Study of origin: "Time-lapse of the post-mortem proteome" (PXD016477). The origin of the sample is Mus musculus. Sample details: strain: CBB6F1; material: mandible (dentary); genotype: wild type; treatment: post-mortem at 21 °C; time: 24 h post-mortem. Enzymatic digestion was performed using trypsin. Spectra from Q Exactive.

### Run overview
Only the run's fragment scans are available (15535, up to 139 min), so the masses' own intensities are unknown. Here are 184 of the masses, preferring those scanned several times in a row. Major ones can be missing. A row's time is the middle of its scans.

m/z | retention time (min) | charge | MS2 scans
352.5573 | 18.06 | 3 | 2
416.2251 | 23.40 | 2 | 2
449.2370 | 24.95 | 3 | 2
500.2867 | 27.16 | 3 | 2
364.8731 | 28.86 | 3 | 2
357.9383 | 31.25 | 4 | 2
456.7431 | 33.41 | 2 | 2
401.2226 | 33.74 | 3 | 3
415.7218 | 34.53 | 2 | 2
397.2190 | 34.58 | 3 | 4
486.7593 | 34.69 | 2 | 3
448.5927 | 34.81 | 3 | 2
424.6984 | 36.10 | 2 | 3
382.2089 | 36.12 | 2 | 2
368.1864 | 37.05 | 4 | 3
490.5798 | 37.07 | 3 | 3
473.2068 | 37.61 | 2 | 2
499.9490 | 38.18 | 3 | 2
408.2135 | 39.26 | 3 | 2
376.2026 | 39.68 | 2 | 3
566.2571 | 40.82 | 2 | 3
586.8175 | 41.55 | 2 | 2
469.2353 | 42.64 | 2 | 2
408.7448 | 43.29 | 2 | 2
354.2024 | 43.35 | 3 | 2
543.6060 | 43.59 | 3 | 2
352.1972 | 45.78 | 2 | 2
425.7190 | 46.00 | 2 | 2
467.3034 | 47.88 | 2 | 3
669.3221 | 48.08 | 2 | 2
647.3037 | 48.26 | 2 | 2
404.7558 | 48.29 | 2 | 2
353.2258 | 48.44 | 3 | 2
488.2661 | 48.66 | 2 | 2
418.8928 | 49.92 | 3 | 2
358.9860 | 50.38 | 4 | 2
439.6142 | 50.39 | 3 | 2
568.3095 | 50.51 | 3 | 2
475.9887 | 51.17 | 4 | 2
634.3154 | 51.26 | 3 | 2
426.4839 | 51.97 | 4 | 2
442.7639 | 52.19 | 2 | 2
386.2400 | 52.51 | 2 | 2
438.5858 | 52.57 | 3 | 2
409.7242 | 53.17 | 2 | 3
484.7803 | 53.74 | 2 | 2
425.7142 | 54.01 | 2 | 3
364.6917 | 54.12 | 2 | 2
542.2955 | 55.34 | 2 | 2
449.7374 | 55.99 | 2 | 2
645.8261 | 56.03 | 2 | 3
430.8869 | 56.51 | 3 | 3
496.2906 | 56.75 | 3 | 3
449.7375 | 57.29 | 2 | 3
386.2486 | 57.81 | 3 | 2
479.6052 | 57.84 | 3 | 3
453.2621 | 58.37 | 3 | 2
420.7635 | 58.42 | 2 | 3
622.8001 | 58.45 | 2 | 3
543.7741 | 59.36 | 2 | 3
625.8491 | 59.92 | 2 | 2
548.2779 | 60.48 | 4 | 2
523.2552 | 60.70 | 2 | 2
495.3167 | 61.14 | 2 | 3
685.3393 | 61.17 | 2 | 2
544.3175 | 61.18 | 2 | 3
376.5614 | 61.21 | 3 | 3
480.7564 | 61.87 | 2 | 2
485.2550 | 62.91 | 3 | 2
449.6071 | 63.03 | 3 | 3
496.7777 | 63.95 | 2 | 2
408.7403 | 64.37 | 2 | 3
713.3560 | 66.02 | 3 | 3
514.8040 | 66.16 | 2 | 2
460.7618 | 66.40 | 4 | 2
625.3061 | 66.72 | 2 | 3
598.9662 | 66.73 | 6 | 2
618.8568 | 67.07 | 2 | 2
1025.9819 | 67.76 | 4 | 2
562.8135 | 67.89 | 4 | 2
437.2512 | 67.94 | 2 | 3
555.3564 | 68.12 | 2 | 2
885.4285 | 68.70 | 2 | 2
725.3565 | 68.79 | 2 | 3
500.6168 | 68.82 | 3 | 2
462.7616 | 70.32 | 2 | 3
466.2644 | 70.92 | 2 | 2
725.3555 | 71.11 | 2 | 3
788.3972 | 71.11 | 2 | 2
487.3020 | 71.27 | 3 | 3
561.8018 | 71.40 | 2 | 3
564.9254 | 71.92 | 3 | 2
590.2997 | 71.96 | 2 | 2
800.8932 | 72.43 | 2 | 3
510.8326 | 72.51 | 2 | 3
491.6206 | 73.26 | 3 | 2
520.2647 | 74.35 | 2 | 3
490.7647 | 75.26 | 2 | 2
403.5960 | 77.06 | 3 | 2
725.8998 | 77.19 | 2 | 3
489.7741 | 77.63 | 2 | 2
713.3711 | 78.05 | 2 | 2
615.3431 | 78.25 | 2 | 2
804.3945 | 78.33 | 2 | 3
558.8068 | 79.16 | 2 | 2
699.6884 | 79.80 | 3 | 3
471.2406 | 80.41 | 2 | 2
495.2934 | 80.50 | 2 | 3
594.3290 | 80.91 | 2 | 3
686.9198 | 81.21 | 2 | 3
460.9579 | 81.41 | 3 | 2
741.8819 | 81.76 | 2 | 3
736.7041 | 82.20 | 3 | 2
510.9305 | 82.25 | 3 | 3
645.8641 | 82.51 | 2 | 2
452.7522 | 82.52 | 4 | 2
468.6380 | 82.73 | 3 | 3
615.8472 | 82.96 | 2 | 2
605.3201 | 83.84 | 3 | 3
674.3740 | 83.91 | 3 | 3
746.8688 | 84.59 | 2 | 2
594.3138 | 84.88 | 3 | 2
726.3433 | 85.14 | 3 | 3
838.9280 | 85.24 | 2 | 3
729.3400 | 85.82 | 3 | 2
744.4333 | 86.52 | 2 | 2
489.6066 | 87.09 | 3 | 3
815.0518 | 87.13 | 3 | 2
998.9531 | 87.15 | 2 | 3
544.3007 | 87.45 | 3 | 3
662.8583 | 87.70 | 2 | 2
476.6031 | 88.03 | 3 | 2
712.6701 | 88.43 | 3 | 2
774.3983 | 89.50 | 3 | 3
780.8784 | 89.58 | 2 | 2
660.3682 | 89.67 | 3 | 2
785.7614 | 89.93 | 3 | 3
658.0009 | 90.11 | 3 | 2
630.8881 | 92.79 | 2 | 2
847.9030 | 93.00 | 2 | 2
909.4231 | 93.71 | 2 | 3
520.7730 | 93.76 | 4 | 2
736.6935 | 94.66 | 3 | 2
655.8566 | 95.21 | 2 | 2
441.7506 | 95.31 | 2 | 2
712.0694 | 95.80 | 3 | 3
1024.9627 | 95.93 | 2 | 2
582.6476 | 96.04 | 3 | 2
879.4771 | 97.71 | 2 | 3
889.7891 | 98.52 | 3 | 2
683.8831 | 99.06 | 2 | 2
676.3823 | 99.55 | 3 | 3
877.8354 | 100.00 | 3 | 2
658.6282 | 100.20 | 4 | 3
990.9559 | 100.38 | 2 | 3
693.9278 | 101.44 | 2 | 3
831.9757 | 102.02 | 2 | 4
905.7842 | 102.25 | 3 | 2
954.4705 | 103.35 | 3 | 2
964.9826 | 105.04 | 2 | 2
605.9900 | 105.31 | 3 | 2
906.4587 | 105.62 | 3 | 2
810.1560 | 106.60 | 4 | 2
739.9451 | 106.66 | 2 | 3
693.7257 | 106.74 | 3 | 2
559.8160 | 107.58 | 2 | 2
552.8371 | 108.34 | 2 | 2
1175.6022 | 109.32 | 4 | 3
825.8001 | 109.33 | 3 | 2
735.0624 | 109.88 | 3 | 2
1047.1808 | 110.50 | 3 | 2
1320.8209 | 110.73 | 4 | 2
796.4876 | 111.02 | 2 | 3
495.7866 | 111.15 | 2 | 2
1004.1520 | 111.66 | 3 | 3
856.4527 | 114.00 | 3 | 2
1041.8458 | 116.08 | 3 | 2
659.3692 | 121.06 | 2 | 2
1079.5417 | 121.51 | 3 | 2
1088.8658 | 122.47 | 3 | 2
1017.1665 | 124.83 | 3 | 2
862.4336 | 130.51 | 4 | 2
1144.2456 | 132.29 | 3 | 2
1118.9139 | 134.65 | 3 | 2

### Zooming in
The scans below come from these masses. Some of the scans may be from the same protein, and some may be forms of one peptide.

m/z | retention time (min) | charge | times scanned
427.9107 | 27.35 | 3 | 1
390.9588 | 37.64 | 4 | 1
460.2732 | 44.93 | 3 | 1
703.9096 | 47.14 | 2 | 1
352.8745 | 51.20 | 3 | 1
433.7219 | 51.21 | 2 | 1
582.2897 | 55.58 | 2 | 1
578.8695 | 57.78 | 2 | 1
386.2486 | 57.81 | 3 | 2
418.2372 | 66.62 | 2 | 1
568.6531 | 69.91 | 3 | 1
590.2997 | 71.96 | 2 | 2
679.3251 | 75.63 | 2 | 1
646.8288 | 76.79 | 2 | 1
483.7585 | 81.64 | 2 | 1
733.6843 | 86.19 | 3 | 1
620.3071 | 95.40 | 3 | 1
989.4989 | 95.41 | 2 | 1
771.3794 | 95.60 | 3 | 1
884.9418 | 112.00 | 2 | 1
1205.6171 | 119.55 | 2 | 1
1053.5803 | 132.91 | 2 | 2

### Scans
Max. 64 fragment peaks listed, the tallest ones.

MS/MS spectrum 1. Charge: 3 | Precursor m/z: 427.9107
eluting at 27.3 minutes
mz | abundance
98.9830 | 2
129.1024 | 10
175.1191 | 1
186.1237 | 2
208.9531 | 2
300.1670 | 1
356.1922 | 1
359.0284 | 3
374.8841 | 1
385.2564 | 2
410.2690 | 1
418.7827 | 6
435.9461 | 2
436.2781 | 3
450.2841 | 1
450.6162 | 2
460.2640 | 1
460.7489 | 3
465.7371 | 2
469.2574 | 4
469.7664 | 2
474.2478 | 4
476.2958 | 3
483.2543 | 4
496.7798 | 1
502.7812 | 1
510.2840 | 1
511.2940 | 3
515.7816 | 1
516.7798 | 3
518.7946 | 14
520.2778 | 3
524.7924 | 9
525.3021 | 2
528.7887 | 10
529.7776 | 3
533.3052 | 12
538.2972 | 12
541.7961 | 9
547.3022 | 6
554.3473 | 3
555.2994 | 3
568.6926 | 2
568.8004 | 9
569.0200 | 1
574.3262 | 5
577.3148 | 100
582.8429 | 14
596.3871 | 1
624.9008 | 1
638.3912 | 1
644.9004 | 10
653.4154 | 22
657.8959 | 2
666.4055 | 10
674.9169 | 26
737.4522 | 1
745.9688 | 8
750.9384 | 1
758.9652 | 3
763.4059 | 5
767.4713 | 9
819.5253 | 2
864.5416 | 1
Candidate: KPHRYRPGTVA
How sure: 0.99
Fragment assignments:
460.2640 → y8^2
474.2478 → int(YRPG)
496.7798 → b8^2
520.2778 → y9-17^2
528.7887 → y9^2
538.2972 → b9-18^2
547.3022 → b9^2
568.8004 → y10-17^2
577.3148 → y10^2
763.4059 → y7

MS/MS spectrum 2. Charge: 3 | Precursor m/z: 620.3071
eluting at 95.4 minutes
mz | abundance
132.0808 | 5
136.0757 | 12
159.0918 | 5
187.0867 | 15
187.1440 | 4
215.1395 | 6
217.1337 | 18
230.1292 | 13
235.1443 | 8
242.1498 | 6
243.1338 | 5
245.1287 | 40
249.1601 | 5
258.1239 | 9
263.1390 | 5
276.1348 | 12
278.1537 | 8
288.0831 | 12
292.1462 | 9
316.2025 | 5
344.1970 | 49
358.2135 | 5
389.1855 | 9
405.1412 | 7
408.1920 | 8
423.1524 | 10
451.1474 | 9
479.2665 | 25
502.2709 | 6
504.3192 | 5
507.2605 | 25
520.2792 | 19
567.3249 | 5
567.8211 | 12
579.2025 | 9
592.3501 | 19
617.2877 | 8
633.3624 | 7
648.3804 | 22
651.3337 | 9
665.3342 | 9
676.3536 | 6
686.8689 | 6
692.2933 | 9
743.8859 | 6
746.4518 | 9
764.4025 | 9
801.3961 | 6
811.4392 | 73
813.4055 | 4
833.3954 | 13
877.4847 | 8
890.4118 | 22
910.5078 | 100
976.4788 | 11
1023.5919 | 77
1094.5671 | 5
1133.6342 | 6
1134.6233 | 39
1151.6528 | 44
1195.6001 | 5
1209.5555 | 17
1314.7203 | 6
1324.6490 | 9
Candidate: AWDDGYQIVYKLEMK
How sure: 0.99
Fragment assignments:
136.0757 → Y immonium
159.0918 → W immonium
215.1395 → int(LE-28)
230.1292 → a2
235.1443 → int(VY-28)
242.1498 → int(QI)
243.1338 → int(LE)
258.1239 → b2
263.1390 → int(VY)
278.1537 → y2
288.0831 → int(DDG)
389.1855 → y3-18
451.1474 → int(DDGY)
502.2709 → y4-18
504.3192 → int(IVYK)
520.2792 → y4
567.3249 → y9-18^2
567.8211 → y9-17^2
648.3804 → y5
743.8859 → y12^2
801.3961 → y13^2
811.4392 → y6
910.5078 → y7
1023.5919 → y8
1133.6342 → y9-18
1134.6233 → y9-17
1151.6528 → y9
1314.7203 → y10

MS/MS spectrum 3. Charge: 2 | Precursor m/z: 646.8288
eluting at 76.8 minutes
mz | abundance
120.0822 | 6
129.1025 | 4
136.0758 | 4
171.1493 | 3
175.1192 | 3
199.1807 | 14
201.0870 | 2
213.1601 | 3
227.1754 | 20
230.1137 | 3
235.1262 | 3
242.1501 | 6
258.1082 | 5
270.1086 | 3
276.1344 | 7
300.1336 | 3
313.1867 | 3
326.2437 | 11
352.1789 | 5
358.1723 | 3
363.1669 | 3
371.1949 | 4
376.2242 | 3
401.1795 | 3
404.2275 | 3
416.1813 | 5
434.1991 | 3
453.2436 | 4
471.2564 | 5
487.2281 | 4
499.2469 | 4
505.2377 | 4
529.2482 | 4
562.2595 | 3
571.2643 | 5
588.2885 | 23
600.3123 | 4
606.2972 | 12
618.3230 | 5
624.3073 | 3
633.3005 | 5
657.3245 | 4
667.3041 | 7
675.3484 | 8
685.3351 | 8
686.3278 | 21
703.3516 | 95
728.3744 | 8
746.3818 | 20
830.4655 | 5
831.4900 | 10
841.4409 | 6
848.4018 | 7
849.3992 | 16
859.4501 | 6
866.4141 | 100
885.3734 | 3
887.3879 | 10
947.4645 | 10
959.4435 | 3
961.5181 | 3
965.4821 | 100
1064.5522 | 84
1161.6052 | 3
Candidate: FQSAAIGALQEAS
How sure: 0.90
Fragment assignments:
120.0822 → F immonium
276.1344 → b2
363.1669 → b3
416.1813 → y4-18
434.1991 → b4
487.2281 → b5-18
505.2377 → b5
600.3123 → b6-18
618.3230 → b6
657.3245 → b7-18
675.3484 → b7
728.3744 → b8-18
746.3818 → b8
841.4409 → b9-18
859.4501 → b9

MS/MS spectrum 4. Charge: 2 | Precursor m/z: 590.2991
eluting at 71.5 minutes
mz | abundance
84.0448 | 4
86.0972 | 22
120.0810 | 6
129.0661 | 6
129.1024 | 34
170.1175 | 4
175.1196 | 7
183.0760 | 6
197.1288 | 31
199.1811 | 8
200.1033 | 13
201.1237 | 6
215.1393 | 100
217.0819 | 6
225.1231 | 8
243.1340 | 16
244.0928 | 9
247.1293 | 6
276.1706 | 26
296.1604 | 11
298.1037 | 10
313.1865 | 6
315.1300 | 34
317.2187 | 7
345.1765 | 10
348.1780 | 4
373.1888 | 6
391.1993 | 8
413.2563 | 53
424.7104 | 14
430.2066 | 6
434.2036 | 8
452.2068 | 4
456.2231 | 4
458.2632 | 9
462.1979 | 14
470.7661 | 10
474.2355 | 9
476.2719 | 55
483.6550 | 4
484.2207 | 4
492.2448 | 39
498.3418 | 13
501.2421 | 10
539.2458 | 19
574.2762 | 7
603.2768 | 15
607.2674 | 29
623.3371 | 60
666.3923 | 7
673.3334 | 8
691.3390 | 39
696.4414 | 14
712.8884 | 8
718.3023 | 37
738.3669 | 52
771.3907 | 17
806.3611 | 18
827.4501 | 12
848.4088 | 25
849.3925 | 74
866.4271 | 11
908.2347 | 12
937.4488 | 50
Candidate: EIAQDFKTDL
How sure: 0.99
Fragment assignments:
84.0448 → E-18 immonium
86.0972 → L/I immonium
120.0810 → F immonium
200.1033 → int(AQ)
215.1393 → a2
217.0819 → int(TD)
225.1231 → b2-18
243.1340 → b2
244.0928 → int(QD)
247.1293 → y2
276.1706 → int(FK)
296.1604 → b3-18
313.1865 → int(IAQ)
315.1300 → int(AQD)
345.1765 → int(KTD)
348.1780 → y3
391.1993 → int(DFK)
424.7104 → y7-18^2
458.2632 → y4-18
462.1979 → int(AQDF)
476.2719 → y4
492.2448 → int(DFKT)
539.2458 → b5-18
623.3371 → y5
738.3669 → y6
848.4088 → y7-18
849.3925 → y7-17
866.4271 → y7

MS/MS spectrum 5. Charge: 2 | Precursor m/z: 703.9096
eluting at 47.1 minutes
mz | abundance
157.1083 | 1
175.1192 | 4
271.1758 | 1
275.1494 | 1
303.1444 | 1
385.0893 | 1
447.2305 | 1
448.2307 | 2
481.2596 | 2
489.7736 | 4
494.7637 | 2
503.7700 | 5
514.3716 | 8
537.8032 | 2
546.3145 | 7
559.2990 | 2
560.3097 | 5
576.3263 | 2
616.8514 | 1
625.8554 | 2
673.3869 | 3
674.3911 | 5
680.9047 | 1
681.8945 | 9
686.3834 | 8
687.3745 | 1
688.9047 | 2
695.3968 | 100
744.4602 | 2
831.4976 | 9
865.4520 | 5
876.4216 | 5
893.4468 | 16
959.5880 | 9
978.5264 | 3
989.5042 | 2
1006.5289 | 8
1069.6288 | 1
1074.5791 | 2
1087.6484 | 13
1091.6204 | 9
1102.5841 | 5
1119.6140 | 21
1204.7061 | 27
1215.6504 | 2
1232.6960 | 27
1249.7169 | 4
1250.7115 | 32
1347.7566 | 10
Candidate: RYQKSTELLIR
How sure: 0.99
Fragment assignments:
157.1083 → y1-18
175.1192 → y1
271.1758 → y2-17
303.1444 → b2-17
447.2305 → b7^2
448.2307 → b3
494.7637 → b8-18^2
503.7700 → b8^2
514.3716 → y4
559.2990 → b4-17
560.3097 → b9^2
576.3263 → b4
616.8514 → b10^2
625.8554 → y10^2
695.3968 → precursor-17^2
744.4602 → y6
831.4976 → y7
865.4520 → a7
876.4216 → b7-17
893.4468 → b7
959.5880 → y8
989.5042 → b8-17
1006.5289 → b8
1069.6288 → y9-18
1087.6484 → y9
1091.6204 → a9
1102.5841 → b9-17
1119.6140 → b9
1204.7061 → a10
1232.6960 → b10
1250.7115 → y10

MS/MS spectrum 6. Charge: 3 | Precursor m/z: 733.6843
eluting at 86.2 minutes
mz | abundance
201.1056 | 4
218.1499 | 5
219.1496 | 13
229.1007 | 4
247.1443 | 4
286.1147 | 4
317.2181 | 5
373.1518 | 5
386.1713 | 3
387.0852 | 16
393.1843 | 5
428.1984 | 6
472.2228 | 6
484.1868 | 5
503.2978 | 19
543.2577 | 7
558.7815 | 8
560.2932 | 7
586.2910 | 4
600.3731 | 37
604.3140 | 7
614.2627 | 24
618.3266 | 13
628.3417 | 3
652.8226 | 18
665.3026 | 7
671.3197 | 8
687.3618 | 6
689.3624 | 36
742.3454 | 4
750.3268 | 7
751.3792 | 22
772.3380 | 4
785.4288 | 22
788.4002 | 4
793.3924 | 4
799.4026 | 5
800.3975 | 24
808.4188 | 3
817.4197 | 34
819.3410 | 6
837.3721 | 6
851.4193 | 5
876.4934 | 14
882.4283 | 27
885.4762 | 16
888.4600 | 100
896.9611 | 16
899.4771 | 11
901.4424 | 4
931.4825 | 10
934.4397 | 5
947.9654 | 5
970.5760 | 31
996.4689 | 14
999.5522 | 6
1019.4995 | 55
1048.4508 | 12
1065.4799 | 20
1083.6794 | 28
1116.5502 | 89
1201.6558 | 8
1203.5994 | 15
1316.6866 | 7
Candidate: FVDKNFMNSPMAQADWVAK
How sure: 0.99
Fragment assignments:
201.1056 → int(PM-28)
218.1499 → y2
219.1496 → a2
229.1007 → int(PM)
247.1443 → b2
317.2181 → y3
373.1518 → int(ADW)
428.1984 → int(PMAQ)
472.2228 → int(ADWV)
503.2978 → y4
558.7815 → y10^2
586.2910 → b5-18
604.3140 → b5
614.2627 → int(PMAQAD)
618.3266 → y5
689.3624 → y6
751.3792 → b6
799.4026 → y7-18
800.3975 → y7-17
817.4197 → y7
882.4283 → b7
888.4600 → y8
996.4689 → b8
1019.4995 → y9
1065.4799 → b9-18
1116.5502 → y10
1203.5994 → y11

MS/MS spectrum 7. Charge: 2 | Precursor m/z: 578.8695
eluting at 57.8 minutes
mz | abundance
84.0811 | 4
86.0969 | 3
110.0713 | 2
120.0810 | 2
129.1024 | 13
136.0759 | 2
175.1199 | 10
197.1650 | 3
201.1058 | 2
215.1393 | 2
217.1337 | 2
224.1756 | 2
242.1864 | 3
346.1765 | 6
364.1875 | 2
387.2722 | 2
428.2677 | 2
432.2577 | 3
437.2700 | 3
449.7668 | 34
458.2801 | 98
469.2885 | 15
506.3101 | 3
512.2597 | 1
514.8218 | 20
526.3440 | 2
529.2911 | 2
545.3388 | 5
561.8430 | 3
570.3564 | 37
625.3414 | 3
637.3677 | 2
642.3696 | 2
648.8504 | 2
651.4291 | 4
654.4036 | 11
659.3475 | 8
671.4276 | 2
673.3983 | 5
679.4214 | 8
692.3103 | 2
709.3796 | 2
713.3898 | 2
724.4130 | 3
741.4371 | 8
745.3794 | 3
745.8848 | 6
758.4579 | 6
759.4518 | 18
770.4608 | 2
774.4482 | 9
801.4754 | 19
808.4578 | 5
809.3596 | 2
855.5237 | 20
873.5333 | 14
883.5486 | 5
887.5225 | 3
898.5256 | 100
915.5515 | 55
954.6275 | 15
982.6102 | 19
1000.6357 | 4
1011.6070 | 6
Candidate: KLPFQRLVR
How sure: 0.99
Fragment assignments:
84.0811 → K-17 immonium
86.0969 → L/I immonium
120.0810 → F immonium
175.1199 → y1
224.1756 → b2-18
242.1864 → b2
387.2722 → y3
449.7668 → y7-17^2
458.2801 → y7^2
469.2885 → b4-17
506.3101 → y8-17^2
514.8218 → y8^2
526.3440 → y4-17
529.2911 → int(PFQR)
570.3564 → precursor-17^2
642.3696 → int(PFQRL)
654.4036 → y5-17
671.4276 → y5
741.4371 → int(PFQRLV)
770.4608 → b6
801.4754 → y6-17
883.5486 → b7
898.5256 → y7-17
915.5515 → y7
954.6275 → a8
982.6102 → b8
1011.6070 → y8-17

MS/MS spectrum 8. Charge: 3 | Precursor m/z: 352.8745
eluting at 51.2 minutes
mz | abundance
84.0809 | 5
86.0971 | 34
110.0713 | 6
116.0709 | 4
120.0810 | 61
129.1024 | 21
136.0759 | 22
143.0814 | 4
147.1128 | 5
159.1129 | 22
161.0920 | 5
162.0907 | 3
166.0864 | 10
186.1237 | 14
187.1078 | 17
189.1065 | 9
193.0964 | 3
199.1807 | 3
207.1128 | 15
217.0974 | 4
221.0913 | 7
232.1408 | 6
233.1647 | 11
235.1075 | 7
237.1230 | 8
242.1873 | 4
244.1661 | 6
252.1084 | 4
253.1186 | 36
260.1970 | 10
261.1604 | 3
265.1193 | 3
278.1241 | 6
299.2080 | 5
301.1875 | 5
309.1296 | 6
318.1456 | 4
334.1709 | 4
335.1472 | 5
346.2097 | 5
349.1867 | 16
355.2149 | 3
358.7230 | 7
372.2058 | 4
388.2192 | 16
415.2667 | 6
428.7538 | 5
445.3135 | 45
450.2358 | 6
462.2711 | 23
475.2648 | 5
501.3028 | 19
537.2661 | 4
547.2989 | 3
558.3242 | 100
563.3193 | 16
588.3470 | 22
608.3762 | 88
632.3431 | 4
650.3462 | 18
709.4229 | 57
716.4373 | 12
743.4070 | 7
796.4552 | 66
Candidate: IFSTYGKIK
How sure: 0.99
Fragment assignments:
84.0809 → K-17 immonium
86.0971 → L/I immonium
120.0810 → F immonium
129.1024 → y1-18
136.0759 → Y immonium
147.1128 → y1
186.1237 → int(GK)
193.0964 → int(YG-28)
207.1128 → int(FS-28)
217.0974 → int(FS-18)
221.0913 → int(YG)
233.1647 → a2
235.1075 → int(FS)
237.1230 → int(TY-28)
242.1873 → y2-18
260.1970 → y2
261.1604 → b2
265.1193 → int(TY)
299.2080 → int(GKI)
346.2097 → y6-18^2
349.1867 → int(YGK)
355.2149 → y6^2
445.3135 → y4
450.2358 → int(TYGK)
462.2711 → int(YGKI)
608.3762 → y5
709.4229 → y6
796.4552 → y7

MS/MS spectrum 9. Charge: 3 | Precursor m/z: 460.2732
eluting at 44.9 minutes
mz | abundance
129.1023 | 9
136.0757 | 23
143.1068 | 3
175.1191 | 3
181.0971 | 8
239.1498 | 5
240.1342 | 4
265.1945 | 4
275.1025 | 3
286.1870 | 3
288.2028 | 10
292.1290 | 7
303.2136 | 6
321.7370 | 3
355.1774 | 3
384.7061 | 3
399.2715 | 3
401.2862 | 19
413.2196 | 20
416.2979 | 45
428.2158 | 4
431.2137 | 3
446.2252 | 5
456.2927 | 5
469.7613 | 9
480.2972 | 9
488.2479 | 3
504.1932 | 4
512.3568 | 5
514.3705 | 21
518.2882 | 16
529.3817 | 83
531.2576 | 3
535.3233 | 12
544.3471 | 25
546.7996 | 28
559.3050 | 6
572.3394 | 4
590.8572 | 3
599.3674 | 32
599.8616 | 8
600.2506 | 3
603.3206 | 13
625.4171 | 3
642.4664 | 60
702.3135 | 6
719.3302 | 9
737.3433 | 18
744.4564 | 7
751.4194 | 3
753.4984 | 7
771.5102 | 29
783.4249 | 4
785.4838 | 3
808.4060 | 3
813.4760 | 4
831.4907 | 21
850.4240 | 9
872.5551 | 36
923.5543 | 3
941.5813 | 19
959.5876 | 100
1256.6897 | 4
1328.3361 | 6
Candidate: YQKSTELLIRK
How sure: 0.99
Fragment assignments:
129.1023 → y1-18
136.0757 → Y immonium
265.1945 → y4^2
275.1025 → b2-17
286.1870 → y2-17
292.1290 → b2
303.2136 → y2
321.7370 → y5^2
399.2715 → y3-17
416.2979 → y3
431.2137 → int(STEL)
446.2252 → int(KSTE)
480.2972 → y8^2
512.3568 → y4-17
529.3817 → y4
544.3471 → y9^2
599.3674 → y10-18^2
599.8616 → y10-17^2
642.4664 → y5
719.3302 → b6-18
737.3433 → b6
753.4984 → y6-18
771.5102 → y6
850.4240 → b7
872.5551 → y7
941.5813 → y8-18
959.5876 → y8

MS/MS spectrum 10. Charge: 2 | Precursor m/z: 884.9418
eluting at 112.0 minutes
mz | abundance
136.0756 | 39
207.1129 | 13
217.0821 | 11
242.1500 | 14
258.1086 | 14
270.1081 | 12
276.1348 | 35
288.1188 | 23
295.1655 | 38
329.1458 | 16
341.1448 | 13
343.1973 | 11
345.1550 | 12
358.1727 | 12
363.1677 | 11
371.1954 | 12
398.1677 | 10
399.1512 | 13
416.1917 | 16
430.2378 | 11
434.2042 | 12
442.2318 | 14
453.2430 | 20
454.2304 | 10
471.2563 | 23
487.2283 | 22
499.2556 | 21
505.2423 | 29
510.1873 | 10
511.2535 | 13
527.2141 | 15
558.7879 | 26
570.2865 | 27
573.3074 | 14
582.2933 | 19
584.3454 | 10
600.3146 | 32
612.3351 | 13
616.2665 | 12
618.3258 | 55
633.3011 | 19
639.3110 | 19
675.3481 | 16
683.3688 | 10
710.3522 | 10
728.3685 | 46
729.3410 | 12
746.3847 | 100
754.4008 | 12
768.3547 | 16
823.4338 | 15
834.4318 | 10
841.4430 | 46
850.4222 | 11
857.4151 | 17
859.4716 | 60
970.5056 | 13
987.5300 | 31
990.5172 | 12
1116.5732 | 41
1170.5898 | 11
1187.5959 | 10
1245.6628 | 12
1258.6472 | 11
Against scan 3, this peptide measures about 476.23 Da heavier. The peaks in common include that scan's b2, b3, b4, b5, b6, b7 and b8.
Candidate: FQSAAIGALQEASEAYL
How sure: 0.99
Fragment assignments:
136.0756 → Y immonium
217.0821 → int(SE)
242.1500 → int(LQ)
258.1086 → int(QE)
270.1081 → int(EAS-18)
276.1348 → b2
288.1188 → int(EAS)
295.1655 → y2
329.1458 → int(QEA)
343.1973 → int(SAAI)
345.1550 → b3-18
358.1727 → int(QSAA)
363.1677 → b3
371.1954 → int(LQE)
416.1917 → b4-18
434.2042 → b4
442.2318 → int(ALQE)
487.2283 → b5-18
505.2423 → b5
600.3146 → b6-18
618.3258 → b6
675.3481 → b7
728.3685 → b8-18
746.3847 → b8
859.4716 → b9
970.5056 → b10-17
987.5300 → b10
1116.5732 → b11
1170.5898 → b12-17

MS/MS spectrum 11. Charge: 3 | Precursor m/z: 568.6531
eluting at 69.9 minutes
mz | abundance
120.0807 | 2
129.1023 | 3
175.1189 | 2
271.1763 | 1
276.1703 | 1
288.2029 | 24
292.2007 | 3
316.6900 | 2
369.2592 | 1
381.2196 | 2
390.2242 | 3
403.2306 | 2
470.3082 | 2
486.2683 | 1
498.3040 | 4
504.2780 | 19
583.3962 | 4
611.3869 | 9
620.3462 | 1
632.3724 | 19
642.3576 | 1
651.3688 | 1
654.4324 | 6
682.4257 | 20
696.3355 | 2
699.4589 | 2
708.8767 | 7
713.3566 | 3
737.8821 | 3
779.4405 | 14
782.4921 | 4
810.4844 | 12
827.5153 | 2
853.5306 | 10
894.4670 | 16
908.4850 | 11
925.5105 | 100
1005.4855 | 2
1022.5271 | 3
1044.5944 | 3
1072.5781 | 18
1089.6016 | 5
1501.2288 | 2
Candidate: LVREIAQDFKTDLR
How sure: 0.99
Fragment assignments:
120.0807 → F immonium
175.1189 → y1
271.1763 → y2-17
276.1703 → int(FK)
288.2029 → y2
316.6900 → y5^2
369.2592 → b3
381.2196 → y6-18^2
390.2242 → y6^2
403.2306 → y3
470.3082 → a4
486.2683 → y4-18
498.3040 → b4
504.2780 → y4
583.3962 → a5
611.3869 → b5
632.3724 → y5
642.3576 → b11-18^2
651.3688 → b11^2
654.4324 → a6
682.4257 → b6
708.8767 → b12^2
737.8821 → y12-17^2
779.4405 → y6
782.4921 → a7
810.4844 → b7
894.4670 → y7
908.4850 → b8-17
925.5105 → b8
1022.5271 → y8
1072.5781 → b9

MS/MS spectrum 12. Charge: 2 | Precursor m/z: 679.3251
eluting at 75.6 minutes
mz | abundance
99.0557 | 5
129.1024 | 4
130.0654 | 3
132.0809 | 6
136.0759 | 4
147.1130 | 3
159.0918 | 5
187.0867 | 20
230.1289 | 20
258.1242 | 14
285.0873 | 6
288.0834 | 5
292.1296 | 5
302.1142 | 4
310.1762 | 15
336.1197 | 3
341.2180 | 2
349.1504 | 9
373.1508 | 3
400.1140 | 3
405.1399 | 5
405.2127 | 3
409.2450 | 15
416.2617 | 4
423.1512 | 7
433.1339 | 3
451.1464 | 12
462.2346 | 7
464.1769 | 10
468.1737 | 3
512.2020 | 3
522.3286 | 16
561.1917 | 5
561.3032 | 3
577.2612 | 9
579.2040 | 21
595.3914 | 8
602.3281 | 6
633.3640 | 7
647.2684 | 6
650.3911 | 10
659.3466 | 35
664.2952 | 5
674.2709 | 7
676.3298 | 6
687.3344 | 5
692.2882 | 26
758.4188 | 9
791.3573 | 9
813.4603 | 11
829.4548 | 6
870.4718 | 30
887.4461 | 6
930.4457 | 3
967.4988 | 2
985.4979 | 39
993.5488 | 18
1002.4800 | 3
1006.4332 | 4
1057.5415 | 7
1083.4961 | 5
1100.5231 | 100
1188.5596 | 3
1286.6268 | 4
Relative to scan 2, this peptide measures about 501.26 Da lighter. The peaks in common include that scan's b2. Moved by the same mass: that scan's y5 to 147.1130 (y1 here), y6 to 310.1762 (y2 here), y7 to 409.2450 (y3 here), y8 to 522.3286 (y4 here), y9 to 650.3911 (y5 here).
Candidate: AWDDGYQIVYK
How sure: 0.99
Fragment assignments:
129.1024 → y1-18
136.0759 → Y immonium
147.1130 → y1
159.0918 → W immonium
230.1289 → a2
258.1242 → b2
288.0834 → int(DDG)
292.1296 → int(YQ)
302.1142 → int(WD)
310.1762 → y2
336.1197 → int(DGY)
341.2180 → int(QIV)
349.1504 → int(GYQ)
373.1508 → b3
405.2127 → int(YQI)
409.2450 → y3
451.1464 → int(DDGY)
462.2346 → int(GYQI)
464.1769 → int(DGYQ)
522.3286 → y4
633.3640 → y5-17
650.3911 → y5
870.4718 → y7
985.4979 → y8
1083.4961 → y9-17
1100.5231 → y9

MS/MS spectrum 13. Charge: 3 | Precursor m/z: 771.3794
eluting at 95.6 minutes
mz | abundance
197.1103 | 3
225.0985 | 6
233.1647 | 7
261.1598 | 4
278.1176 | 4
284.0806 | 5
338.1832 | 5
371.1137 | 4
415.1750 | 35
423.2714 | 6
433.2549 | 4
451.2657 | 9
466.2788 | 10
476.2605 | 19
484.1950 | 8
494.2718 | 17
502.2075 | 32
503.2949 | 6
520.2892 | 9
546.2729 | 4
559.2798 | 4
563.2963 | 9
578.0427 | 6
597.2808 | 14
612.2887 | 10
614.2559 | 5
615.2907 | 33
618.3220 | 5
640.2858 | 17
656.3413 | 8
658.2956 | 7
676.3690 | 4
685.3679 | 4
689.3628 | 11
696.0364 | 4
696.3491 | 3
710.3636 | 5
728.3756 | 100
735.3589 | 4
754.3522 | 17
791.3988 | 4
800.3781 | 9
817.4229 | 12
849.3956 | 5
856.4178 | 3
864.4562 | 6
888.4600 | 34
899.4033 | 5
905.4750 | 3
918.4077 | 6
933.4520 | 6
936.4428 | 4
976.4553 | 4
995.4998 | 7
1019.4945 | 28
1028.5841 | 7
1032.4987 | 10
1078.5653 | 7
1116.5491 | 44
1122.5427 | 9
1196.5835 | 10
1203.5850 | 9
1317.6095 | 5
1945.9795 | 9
Relative to scan 6, the neutral mass is about 113.09 Da heavier. The peaks in common include that scan's y4, y5, y6, y7, y8, y9, y10 and y11. Moved by the same mass: that scan's b6 to 864.4562 (b7 here), b7 to 995.4998 (b8 here).
Candidate: LFVDKNFMNSPMAQADWVAK
How sure: 0.99
Fragment assignments:
233.1647 → a2
261.1598 → b2
503.2949 → y4
546.2729 → b9-18^2
614.2559 → int(PMAQAD)
618.3220 → y5
689.3628 → y6
800.3781 → y7-17
817.4229 → y7
864.4562 → b7
888.4600 → y8
995.4998 → b8
1019.4945 → y9
1116.5491 → y10
1196.5835 → b10
1203.5850 → y11
1317.6095 → y12

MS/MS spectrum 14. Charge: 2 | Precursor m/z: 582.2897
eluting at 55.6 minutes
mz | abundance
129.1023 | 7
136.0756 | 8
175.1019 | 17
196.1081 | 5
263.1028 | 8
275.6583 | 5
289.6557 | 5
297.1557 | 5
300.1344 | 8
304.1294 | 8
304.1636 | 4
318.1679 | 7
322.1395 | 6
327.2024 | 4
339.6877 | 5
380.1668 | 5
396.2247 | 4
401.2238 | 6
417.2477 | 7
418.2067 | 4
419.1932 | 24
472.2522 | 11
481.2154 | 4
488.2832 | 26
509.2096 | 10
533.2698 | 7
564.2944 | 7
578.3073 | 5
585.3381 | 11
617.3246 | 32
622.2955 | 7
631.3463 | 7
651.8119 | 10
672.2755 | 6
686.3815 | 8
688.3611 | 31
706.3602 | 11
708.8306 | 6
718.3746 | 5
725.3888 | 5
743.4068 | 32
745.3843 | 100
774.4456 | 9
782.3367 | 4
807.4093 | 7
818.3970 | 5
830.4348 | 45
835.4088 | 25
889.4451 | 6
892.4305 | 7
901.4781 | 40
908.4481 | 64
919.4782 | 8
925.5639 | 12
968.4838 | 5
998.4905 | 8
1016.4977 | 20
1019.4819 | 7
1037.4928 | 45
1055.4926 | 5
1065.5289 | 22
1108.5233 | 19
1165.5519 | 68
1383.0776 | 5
Candidate: FDASGTLAPER
How sure: 0.99
Fragment assignments:
263.1028 → b2
304.1636 → y2
472.2522 → y4
585.3381 → y5
686.3815 → y6
725.3888 → y7-18
743.4068 → y7
830.4348 → y8
901.4781 → y9
998.4905 → y10-18
1016.4977 → y10

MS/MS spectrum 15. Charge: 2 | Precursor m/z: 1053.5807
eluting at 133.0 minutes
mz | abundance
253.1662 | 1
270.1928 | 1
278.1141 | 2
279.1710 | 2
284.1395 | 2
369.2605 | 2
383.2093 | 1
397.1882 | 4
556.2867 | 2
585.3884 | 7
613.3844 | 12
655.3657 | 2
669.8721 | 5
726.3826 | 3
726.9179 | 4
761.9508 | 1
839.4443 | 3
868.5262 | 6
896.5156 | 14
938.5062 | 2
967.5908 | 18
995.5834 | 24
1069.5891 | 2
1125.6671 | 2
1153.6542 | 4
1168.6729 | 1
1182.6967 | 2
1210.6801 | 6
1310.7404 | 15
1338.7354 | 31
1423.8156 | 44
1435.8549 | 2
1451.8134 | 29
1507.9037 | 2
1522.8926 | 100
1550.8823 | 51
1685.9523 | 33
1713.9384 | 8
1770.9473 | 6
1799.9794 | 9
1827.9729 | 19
Candidate: IRVPFPWVGTGQLVYGGFL
How sure: 0.99
Fragment assignments:
253.1662 → b2-17
270.1928 → b2
278.1141 → int(YGG)
279.1710 → y2
284.1395 → int(PW)
369.2605 → b3
383.2093 → int(PWV)
556.2867 → y5
585.3884 → a5
613.3844 → b5
669.8721 → b12^2
868.5262 → a7
896.5156 → b7
967.5908 → a8
995.5834 → b8
1153.6542 → b10
1210.6801 → b11
1310.7404 → a12
1338.7354 → b12
1423.8156 → a13
1451.8134 → b13
1522.8926 → a14
1550.8823 → b14
1685.9523 → a15
1713.9384 → b15
1770.9473 → b16
1827.9729 → b17

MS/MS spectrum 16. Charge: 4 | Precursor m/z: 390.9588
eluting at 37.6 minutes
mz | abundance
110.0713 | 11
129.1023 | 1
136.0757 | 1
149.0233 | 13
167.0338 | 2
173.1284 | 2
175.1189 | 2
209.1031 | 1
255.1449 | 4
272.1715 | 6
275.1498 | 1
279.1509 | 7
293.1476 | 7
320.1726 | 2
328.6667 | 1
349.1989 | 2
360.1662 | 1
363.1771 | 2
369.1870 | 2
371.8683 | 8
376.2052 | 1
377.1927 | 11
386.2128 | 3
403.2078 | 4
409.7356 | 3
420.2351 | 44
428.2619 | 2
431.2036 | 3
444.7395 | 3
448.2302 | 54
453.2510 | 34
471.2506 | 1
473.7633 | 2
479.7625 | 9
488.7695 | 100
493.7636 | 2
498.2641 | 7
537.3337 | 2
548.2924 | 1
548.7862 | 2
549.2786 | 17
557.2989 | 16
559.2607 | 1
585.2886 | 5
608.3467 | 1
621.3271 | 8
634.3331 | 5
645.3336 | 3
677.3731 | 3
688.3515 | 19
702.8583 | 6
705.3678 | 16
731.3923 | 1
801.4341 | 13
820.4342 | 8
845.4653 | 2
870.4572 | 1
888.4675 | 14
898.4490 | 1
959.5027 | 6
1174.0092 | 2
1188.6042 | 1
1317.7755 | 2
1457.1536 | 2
Candidate: RYGAHASLRYNPR
How sure: 0.99
Fragment assignments:
110.0713 → H immonium
136.0757 → Y immonium
175.1189 → y1
209.1031 → int(AH)
255.1449 → y2-17
272.1715 → y2
293.1476 → b5^2
320.1726 → b2
328.6667 → b6^2
349.1989 → a3
360.1662 → b3-17
363.1771 → b7-18^2
369.1870 → y3-17
371.8683 → y9^3
377.1927 → b3
386.2128 → y3
409.7356 → y6^2
420.2351 → a4
428.2619 → int(ASLR)
431.2036 → b4-17
444.7395 → y7-17^2
448.2302 → b4
453.2510 → y7^2
479.7625 → y8-18^2
488.7695 → y8^2
498.2641 → b9-17^2
548.2924 → y9-18^2
548.7862 → y9-17^2
549.2786 → y4
557.2989 → y9^2
585.2886 → b5
621.3271 → y11^2
645.3336 → b11^2
688.3515 → y5-17
702.8583 → y12^2
801.4341 → y6-17
888.4675 → y7-17
959.5027 → y8-17

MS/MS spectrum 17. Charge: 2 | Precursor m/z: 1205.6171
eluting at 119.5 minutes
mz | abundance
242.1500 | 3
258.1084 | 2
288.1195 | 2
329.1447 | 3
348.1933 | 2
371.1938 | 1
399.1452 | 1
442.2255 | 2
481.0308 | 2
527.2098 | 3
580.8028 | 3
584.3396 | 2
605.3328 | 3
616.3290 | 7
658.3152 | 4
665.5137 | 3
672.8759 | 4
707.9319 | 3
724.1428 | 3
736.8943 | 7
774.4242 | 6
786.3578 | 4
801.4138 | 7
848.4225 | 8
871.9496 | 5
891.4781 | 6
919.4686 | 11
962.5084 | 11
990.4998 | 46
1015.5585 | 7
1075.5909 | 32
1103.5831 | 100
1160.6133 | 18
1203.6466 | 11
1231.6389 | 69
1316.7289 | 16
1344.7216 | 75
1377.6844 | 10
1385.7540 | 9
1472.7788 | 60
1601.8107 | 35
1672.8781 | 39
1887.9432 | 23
Candidate: TDLRFQSAAIGALQEASEAYLVG
How sure: 0.90
Fragment assignments:
242.1500 → int(LQ)
258.1084 → int(QE)
288.1195 → int(EAS)
329.1447 → int(QEA)
348.1933 → int(AYL)
371.1938 → int(LQE)
442.2255 → int(ALQE)
580.8028 → b11^2
616.3290 → b12^2
672.8759 → b13^2
736.8943 → b14^2
801.4138 → b15^2
848.4225 → b7
871.9496 → b17-17^2
919.4686 → b8
962.5084 → a9
990.4998 → b9
1075.5909 → a10
1103.5831 → b10
1160.6133 → b11
1203.6466 → a12
1231.6389 → b12
1316.7289 → a13
1344.7216 → b13
1472.7788 → b14
1601.8107 → b15
1672.8781 → b16

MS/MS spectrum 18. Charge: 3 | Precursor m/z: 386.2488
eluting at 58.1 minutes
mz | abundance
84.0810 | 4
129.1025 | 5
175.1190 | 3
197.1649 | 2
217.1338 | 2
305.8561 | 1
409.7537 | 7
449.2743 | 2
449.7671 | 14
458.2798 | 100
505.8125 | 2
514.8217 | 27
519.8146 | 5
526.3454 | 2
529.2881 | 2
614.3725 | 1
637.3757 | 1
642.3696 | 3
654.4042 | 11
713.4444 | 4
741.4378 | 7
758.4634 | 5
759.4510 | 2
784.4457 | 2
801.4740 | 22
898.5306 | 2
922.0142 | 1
The same neutral mass as scan 7, at another charge and at about the same time. Shared peaks include scan 7's y1, y7^2 and y8^2.
Candidate: KLPFQRLVR
How sure: 0.99
Fragment assignments:
84.0810 → K-17 immonium
175.1190 → y1
305.8561 → y7^3
409.7537 → y6^2
449.7671 → y7-17^2
458.2798 → y7^2
514.8217 → y8^2
526.3454 → y4-17
529.2881 → int(PFQR)
614.3725 → b5
642.3696 → int(PFQRL)
654.4042 → y5-17
741.4378 → int(PFQRLV)
801.4740 → y6-17
898.5306 → y7-17

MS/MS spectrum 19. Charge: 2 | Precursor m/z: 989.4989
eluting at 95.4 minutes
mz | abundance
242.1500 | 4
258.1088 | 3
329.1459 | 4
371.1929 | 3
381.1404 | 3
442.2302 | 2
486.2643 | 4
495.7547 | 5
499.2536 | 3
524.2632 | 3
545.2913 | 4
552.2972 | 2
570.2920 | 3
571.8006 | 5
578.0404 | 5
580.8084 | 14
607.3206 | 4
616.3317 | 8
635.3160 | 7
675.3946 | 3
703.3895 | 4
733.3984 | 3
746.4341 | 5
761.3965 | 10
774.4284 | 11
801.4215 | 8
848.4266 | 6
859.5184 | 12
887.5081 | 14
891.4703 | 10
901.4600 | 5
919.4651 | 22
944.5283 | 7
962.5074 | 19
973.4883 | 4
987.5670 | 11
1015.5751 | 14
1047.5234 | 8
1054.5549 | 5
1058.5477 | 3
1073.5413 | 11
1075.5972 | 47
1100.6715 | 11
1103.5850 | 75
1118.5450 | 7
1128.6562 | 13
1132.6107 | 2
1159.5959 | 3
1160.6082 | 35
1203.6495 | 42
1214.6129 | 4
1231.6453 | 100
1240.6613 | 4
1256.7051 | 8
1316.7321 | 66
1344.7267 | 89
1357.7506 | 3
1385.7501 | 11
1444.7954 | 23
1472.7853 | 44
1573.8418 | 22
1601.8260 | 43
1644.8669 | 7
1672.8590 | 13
Against scan 17, the neutral mass is about 432.24 Da lighter. Recurring here: scan 17's b11^2, b12, b12^2, b13, b14, b15, b15^2 and b16.
Candidate: TDLRFQSAAIGALQEASEA
How sure: 0.99
Fragment assignments:
242.1500 → int(LQ)
258.1088 → int(QE)
329.1459 → int(QEA)
371.1929 → int(LQE)
442.2302 → int(ALQE)
486.2643 → b4
495.7547 → b9^2
552.2972 → b10^2
571.8006 → b11-18^2
580.8084 → b11^2
607.3206 → b12-18^2
616.3317 → b12^2
733.3984 → a6
761.3965 → b6
801.4215 → b15^2
848.4266 → b7
891.4703 → a8
901.4600 → b8-18
919.4651 → b8
1075.5972 → a10
1103.5850 → b10
1132.6107 → a11
1160.6082 → b11
1203.6495 → a12
1214.6129 → b12-17
1231.6453 → b12
1316.7321 → a13
1344.7267 → b13
1444.7954 → a14
1472.7853 → b14
1573.8418 → a15
1601.8260 → b15
1644.8669 → a16
1672.8590 → b16

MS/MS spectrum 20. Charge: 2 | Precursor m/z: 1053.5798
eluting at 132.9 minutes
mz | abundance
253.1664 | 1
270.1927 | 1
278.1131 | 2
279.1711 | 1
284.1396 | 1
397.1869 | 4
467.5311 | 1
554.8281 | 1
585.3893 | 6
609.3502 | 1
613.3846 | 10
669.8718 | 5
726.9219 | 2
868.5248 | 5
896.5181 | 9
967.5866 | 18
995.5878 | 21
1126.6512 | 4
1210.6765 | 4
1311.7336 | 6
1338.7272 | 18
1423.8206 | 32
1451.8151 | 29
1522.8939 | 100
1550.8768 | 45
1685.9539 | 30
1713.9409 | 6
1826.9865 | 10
The same precursor as scan 15 and at about the same time. The peaks in common include scan 15's b8, b11, b12, b12^2, b13, b14, b15 and y2.
Candidate: IRVPFPWVGTGQLVYGGFL
How sure: 0.99
Fragment assignments:
253.1664 → b2-17
270.1927 → b2
278.1131 → int(YGG)
279.1711 → y2
284.1396 → int(PW)
585.3893 → a5
613.3846 → b5
669.8718 → b12^2
868.5248 → a7
896.5181 → b7
967.5866 → a8
995.5878 → b8
1210.6765 → b11
1338.7272 → b12
1423.8206 → a13
1451.8151 → b13
1522.8939 → a14
1550.8768 → b14
1685.9539 → a15
1713.9409 → b15

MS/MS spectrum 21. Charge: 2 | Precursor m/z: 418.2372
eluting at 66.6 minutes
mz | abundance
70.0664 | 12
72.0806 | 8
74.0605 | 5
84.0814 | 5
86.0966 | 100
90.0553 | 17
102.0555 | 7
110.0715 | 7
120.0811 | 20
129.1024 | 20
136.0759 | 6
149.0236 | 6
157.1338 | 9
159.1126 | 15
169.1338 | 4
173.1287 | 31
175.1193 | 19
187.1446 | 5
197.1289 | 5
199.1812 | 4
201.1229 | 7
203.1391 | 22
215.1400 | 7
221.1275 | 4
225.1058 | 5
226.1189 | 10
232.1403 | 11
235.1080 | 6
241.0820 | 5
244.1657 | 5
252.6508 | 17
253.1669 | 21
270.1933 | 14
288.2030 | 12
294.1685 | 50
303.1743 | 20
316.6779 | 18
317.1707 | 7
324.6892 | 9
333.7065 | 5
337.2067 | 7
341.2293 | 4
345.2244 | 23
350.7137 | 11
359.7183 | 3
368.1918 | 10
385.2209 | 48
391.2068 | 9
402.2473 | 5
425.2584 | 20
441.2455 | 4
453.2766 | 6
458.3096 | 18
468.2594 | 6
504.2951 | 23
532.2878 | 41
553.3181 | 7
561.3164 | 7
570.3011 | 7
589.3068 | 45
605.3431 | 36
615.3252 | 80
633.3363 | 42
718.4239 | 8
Candidate: LRDFTLA
How sure: 0.95
Fragment assignments:
74.0605 → T immonium
86.0966 → L/I immonium
90.0553 → y1
120.0811 → F immonium
187.1446 → int(TL-28)
197.1289 → int(TL-18)
203.1391 → y2
215.1400 → int(TL)
253.1669 → b2-17
270.1933 → b2
317.1707 → b5^2
368.1918 → b3-17
385.2209 → b3
504.2951 → a4
532.2878 → b4
605.3431 → a5
615.3252 → b5-18
633.3363 → b5

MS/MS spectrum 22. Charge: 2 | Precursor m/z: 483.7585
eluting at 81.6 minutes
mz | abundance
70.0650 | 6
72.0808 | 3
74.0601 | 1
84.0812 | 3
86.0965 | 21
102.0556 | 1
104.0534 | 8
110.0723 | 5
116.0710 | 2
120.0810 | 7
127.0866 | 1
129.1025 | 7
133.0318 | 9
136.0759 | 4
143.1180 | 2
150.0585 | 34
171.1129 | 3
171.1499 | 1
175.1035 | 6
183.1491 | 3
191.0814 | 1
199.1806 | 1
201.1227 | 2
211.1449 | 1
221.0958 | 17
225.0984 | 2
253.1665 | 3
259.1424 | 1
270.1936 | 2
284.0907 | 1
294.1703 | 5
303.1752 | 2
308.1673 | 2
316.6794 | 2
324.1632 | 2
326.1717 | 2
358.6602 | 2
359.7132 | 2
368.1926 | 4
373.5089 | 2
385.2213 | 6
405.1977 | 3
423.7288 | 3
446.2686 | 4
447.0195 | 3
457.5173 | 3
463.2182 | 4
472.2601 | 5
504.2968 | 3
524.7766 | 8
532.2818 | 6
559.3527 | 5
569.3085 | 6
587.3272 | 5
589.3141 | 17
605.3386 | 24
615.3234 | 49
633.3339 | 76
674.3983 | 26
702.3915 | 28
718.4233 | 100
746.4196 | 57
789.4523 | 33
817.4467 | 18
Against scan 21, the neutral mass is about 131.04 Da heavier. Shared peaks include scan 21's b2, b3, b4 and b5. Moved by the same mass: that scan's y1 to 221.0958 (y2 here).
Candidate: LRDFTLAM
How sure: 0.99
Fragment assignments:
74.0601 → T immonium
86.0965 → L/I immonium
104.0534 → M immonium
120.0810 → F immonium
150.0585 → y1
221.0958 → y2
253.1665 → b2-17
270.1936 → b2
308.1673 → b5-18^2
368.1926 → b3-17
385.2213 → b3
504.2968 → a4
532.2818 → b4
605.3386 → a5
615.3234 → b5-18
633.3339 → b5
718.4233 → a6
746.4196 → b6
817.4467 → b7

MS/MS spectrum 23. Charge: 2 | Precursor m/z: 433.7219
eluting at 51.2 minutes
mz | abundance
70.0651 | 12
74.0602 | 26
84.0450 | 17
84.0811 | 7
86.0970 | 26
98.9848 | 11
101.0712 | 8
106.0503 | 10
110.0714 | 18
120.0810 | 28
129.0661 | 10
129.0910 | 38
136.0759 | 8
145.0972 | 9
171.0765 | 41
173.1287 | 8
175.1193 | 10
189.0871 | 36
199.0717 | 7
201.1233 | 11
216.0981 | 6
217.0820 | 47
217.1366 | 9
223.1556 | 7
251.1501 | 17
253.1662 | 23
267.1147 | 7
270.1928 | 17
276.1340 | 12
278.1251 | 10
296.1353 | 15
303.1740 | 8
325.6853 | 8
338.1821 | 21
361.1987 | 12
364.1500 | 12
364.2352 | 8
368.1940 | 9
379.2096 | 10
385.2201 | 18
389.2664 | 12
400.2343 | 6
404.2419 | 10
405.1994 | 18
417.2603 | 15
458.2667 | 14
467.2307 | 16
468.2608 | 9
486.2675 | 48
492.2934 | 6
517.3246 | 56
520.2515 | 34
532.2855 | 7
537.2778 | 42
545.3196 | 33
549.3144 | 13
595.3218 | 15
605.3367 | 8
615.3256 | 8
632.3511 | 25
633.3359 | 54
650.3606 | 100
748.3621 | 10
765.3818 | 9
Candidate: TDLRFQS
How sure: 0.99
Fragment assignments:
74.0602 → a1
84.0450 → Q-17 immonium
86.0970 → L/I immonium
101.0712 → Q immonium
106.0503 → y1
120.0810 → F immonium
189.0871 → a2
199.0717 → b2-18
216.0981 → y2-18
217.0820 → b2
270.1928 → int(LR)
276.1340 → int(FQ)
325.6853 → y5^2
364.1500 → y3-17
385.2201 → int(DLR)
417.2603 → int(LRF)
468.2608 → b4-18
486.2675 → b4
520.2515 → y4-17
532.2855 → int(DLRF)
537.2778 → y4
545.3196 → int(LRFQ)
605.3367 → a5
615.3256 → b5-18
632.3511 → y5-18
633.3359 → b5
650.3606 → y5
748.3621 → y6-17
765.3818 → y6

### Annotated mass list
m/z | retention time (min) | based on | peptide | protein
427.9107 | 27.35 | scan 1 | KPHRYRPGTVA | H3-3a (or a close relative)
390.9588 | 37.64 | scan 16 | RYGAHASLRYNPR | Olfml3
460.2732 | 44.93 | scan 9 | YQKSTELLIRK | H3-3a (or a close relative)
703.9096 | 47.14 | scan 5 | RYQKSTELLIR | H3-3a (or a close relative)
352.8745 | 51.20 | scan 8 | IFSTYGKIK | Rnps1
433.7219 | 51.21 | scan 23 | TDLRFQS | H3-3a (or a close relative)
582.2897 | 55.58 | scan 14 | FDASGTLAPER | Olfml3
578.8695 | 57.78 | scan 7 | KLPFQRLVR | H3-3a (or a close relative)
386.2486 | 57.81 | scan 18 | KLPFQRLVR | H3-3a (or a close relative)
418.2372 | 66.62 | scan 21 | LRDFTLA | Olfml3
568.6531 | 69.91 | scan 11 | LVREIAQDFKTDLR | H3-3a (or a close relative)
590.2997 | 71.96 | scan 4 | EIAQDFKTDL | H3-3a (or a close relative)
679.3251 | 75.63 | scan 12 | AWDDGYQIVYK | Olfml3
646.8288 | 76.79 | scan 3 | FQSAAIGALQEAS | H3-3a (or a close relative)
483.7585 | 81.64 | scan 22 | LRDFTLAM | Olfml3
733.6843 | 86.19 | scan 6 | FVDKNFMNSPMAQADWVAK | Myh11
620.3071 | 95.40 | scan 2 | AWDDGYQIVYKLEMK | Olfml3
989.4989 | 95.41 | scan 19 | TDLRFQSAAIGALQEASEA | H3-3a (or a close relative)
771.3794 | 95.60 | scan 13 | LFVDKNFMNSPMAQADWVAK | Myh11
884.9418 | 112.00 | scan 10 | FQSAAIGALQEASEAYL | H3-3a (or a close relative)
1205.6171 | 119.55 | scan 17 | TDLRFQSAAIGALQEASEAYLVG | H3-3a (or a close relative)
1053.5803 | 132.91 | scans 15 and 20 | IRVPFPWVGTGQLVYGGFL | Olfml3

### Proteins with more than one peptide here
- Scans 1, 3, 4, 5, 7, 9, 10, 11, 17, 18, 19 and 23: 11 peptides of Histone H3.3 (H3-3a, P84244). These scans cover residues 38-48 and 54-103 of its 136 residues. Each could also come from a close relative.
- Scans 2, 12, 14, 15, 16, 20, 21 and 22: 7 peptides of Olfactomedin-like protein 3 (Olfml3, Q8BK62). These scans cover residues 186-193, 201-219, 349-359, 368-380 and 386-400 of its 406 residues.
- Scans 6 and 13: 2 peptides of Myosin-11 (Myh11, O08638). These scans cover residues 14-33 of its 1972 residues.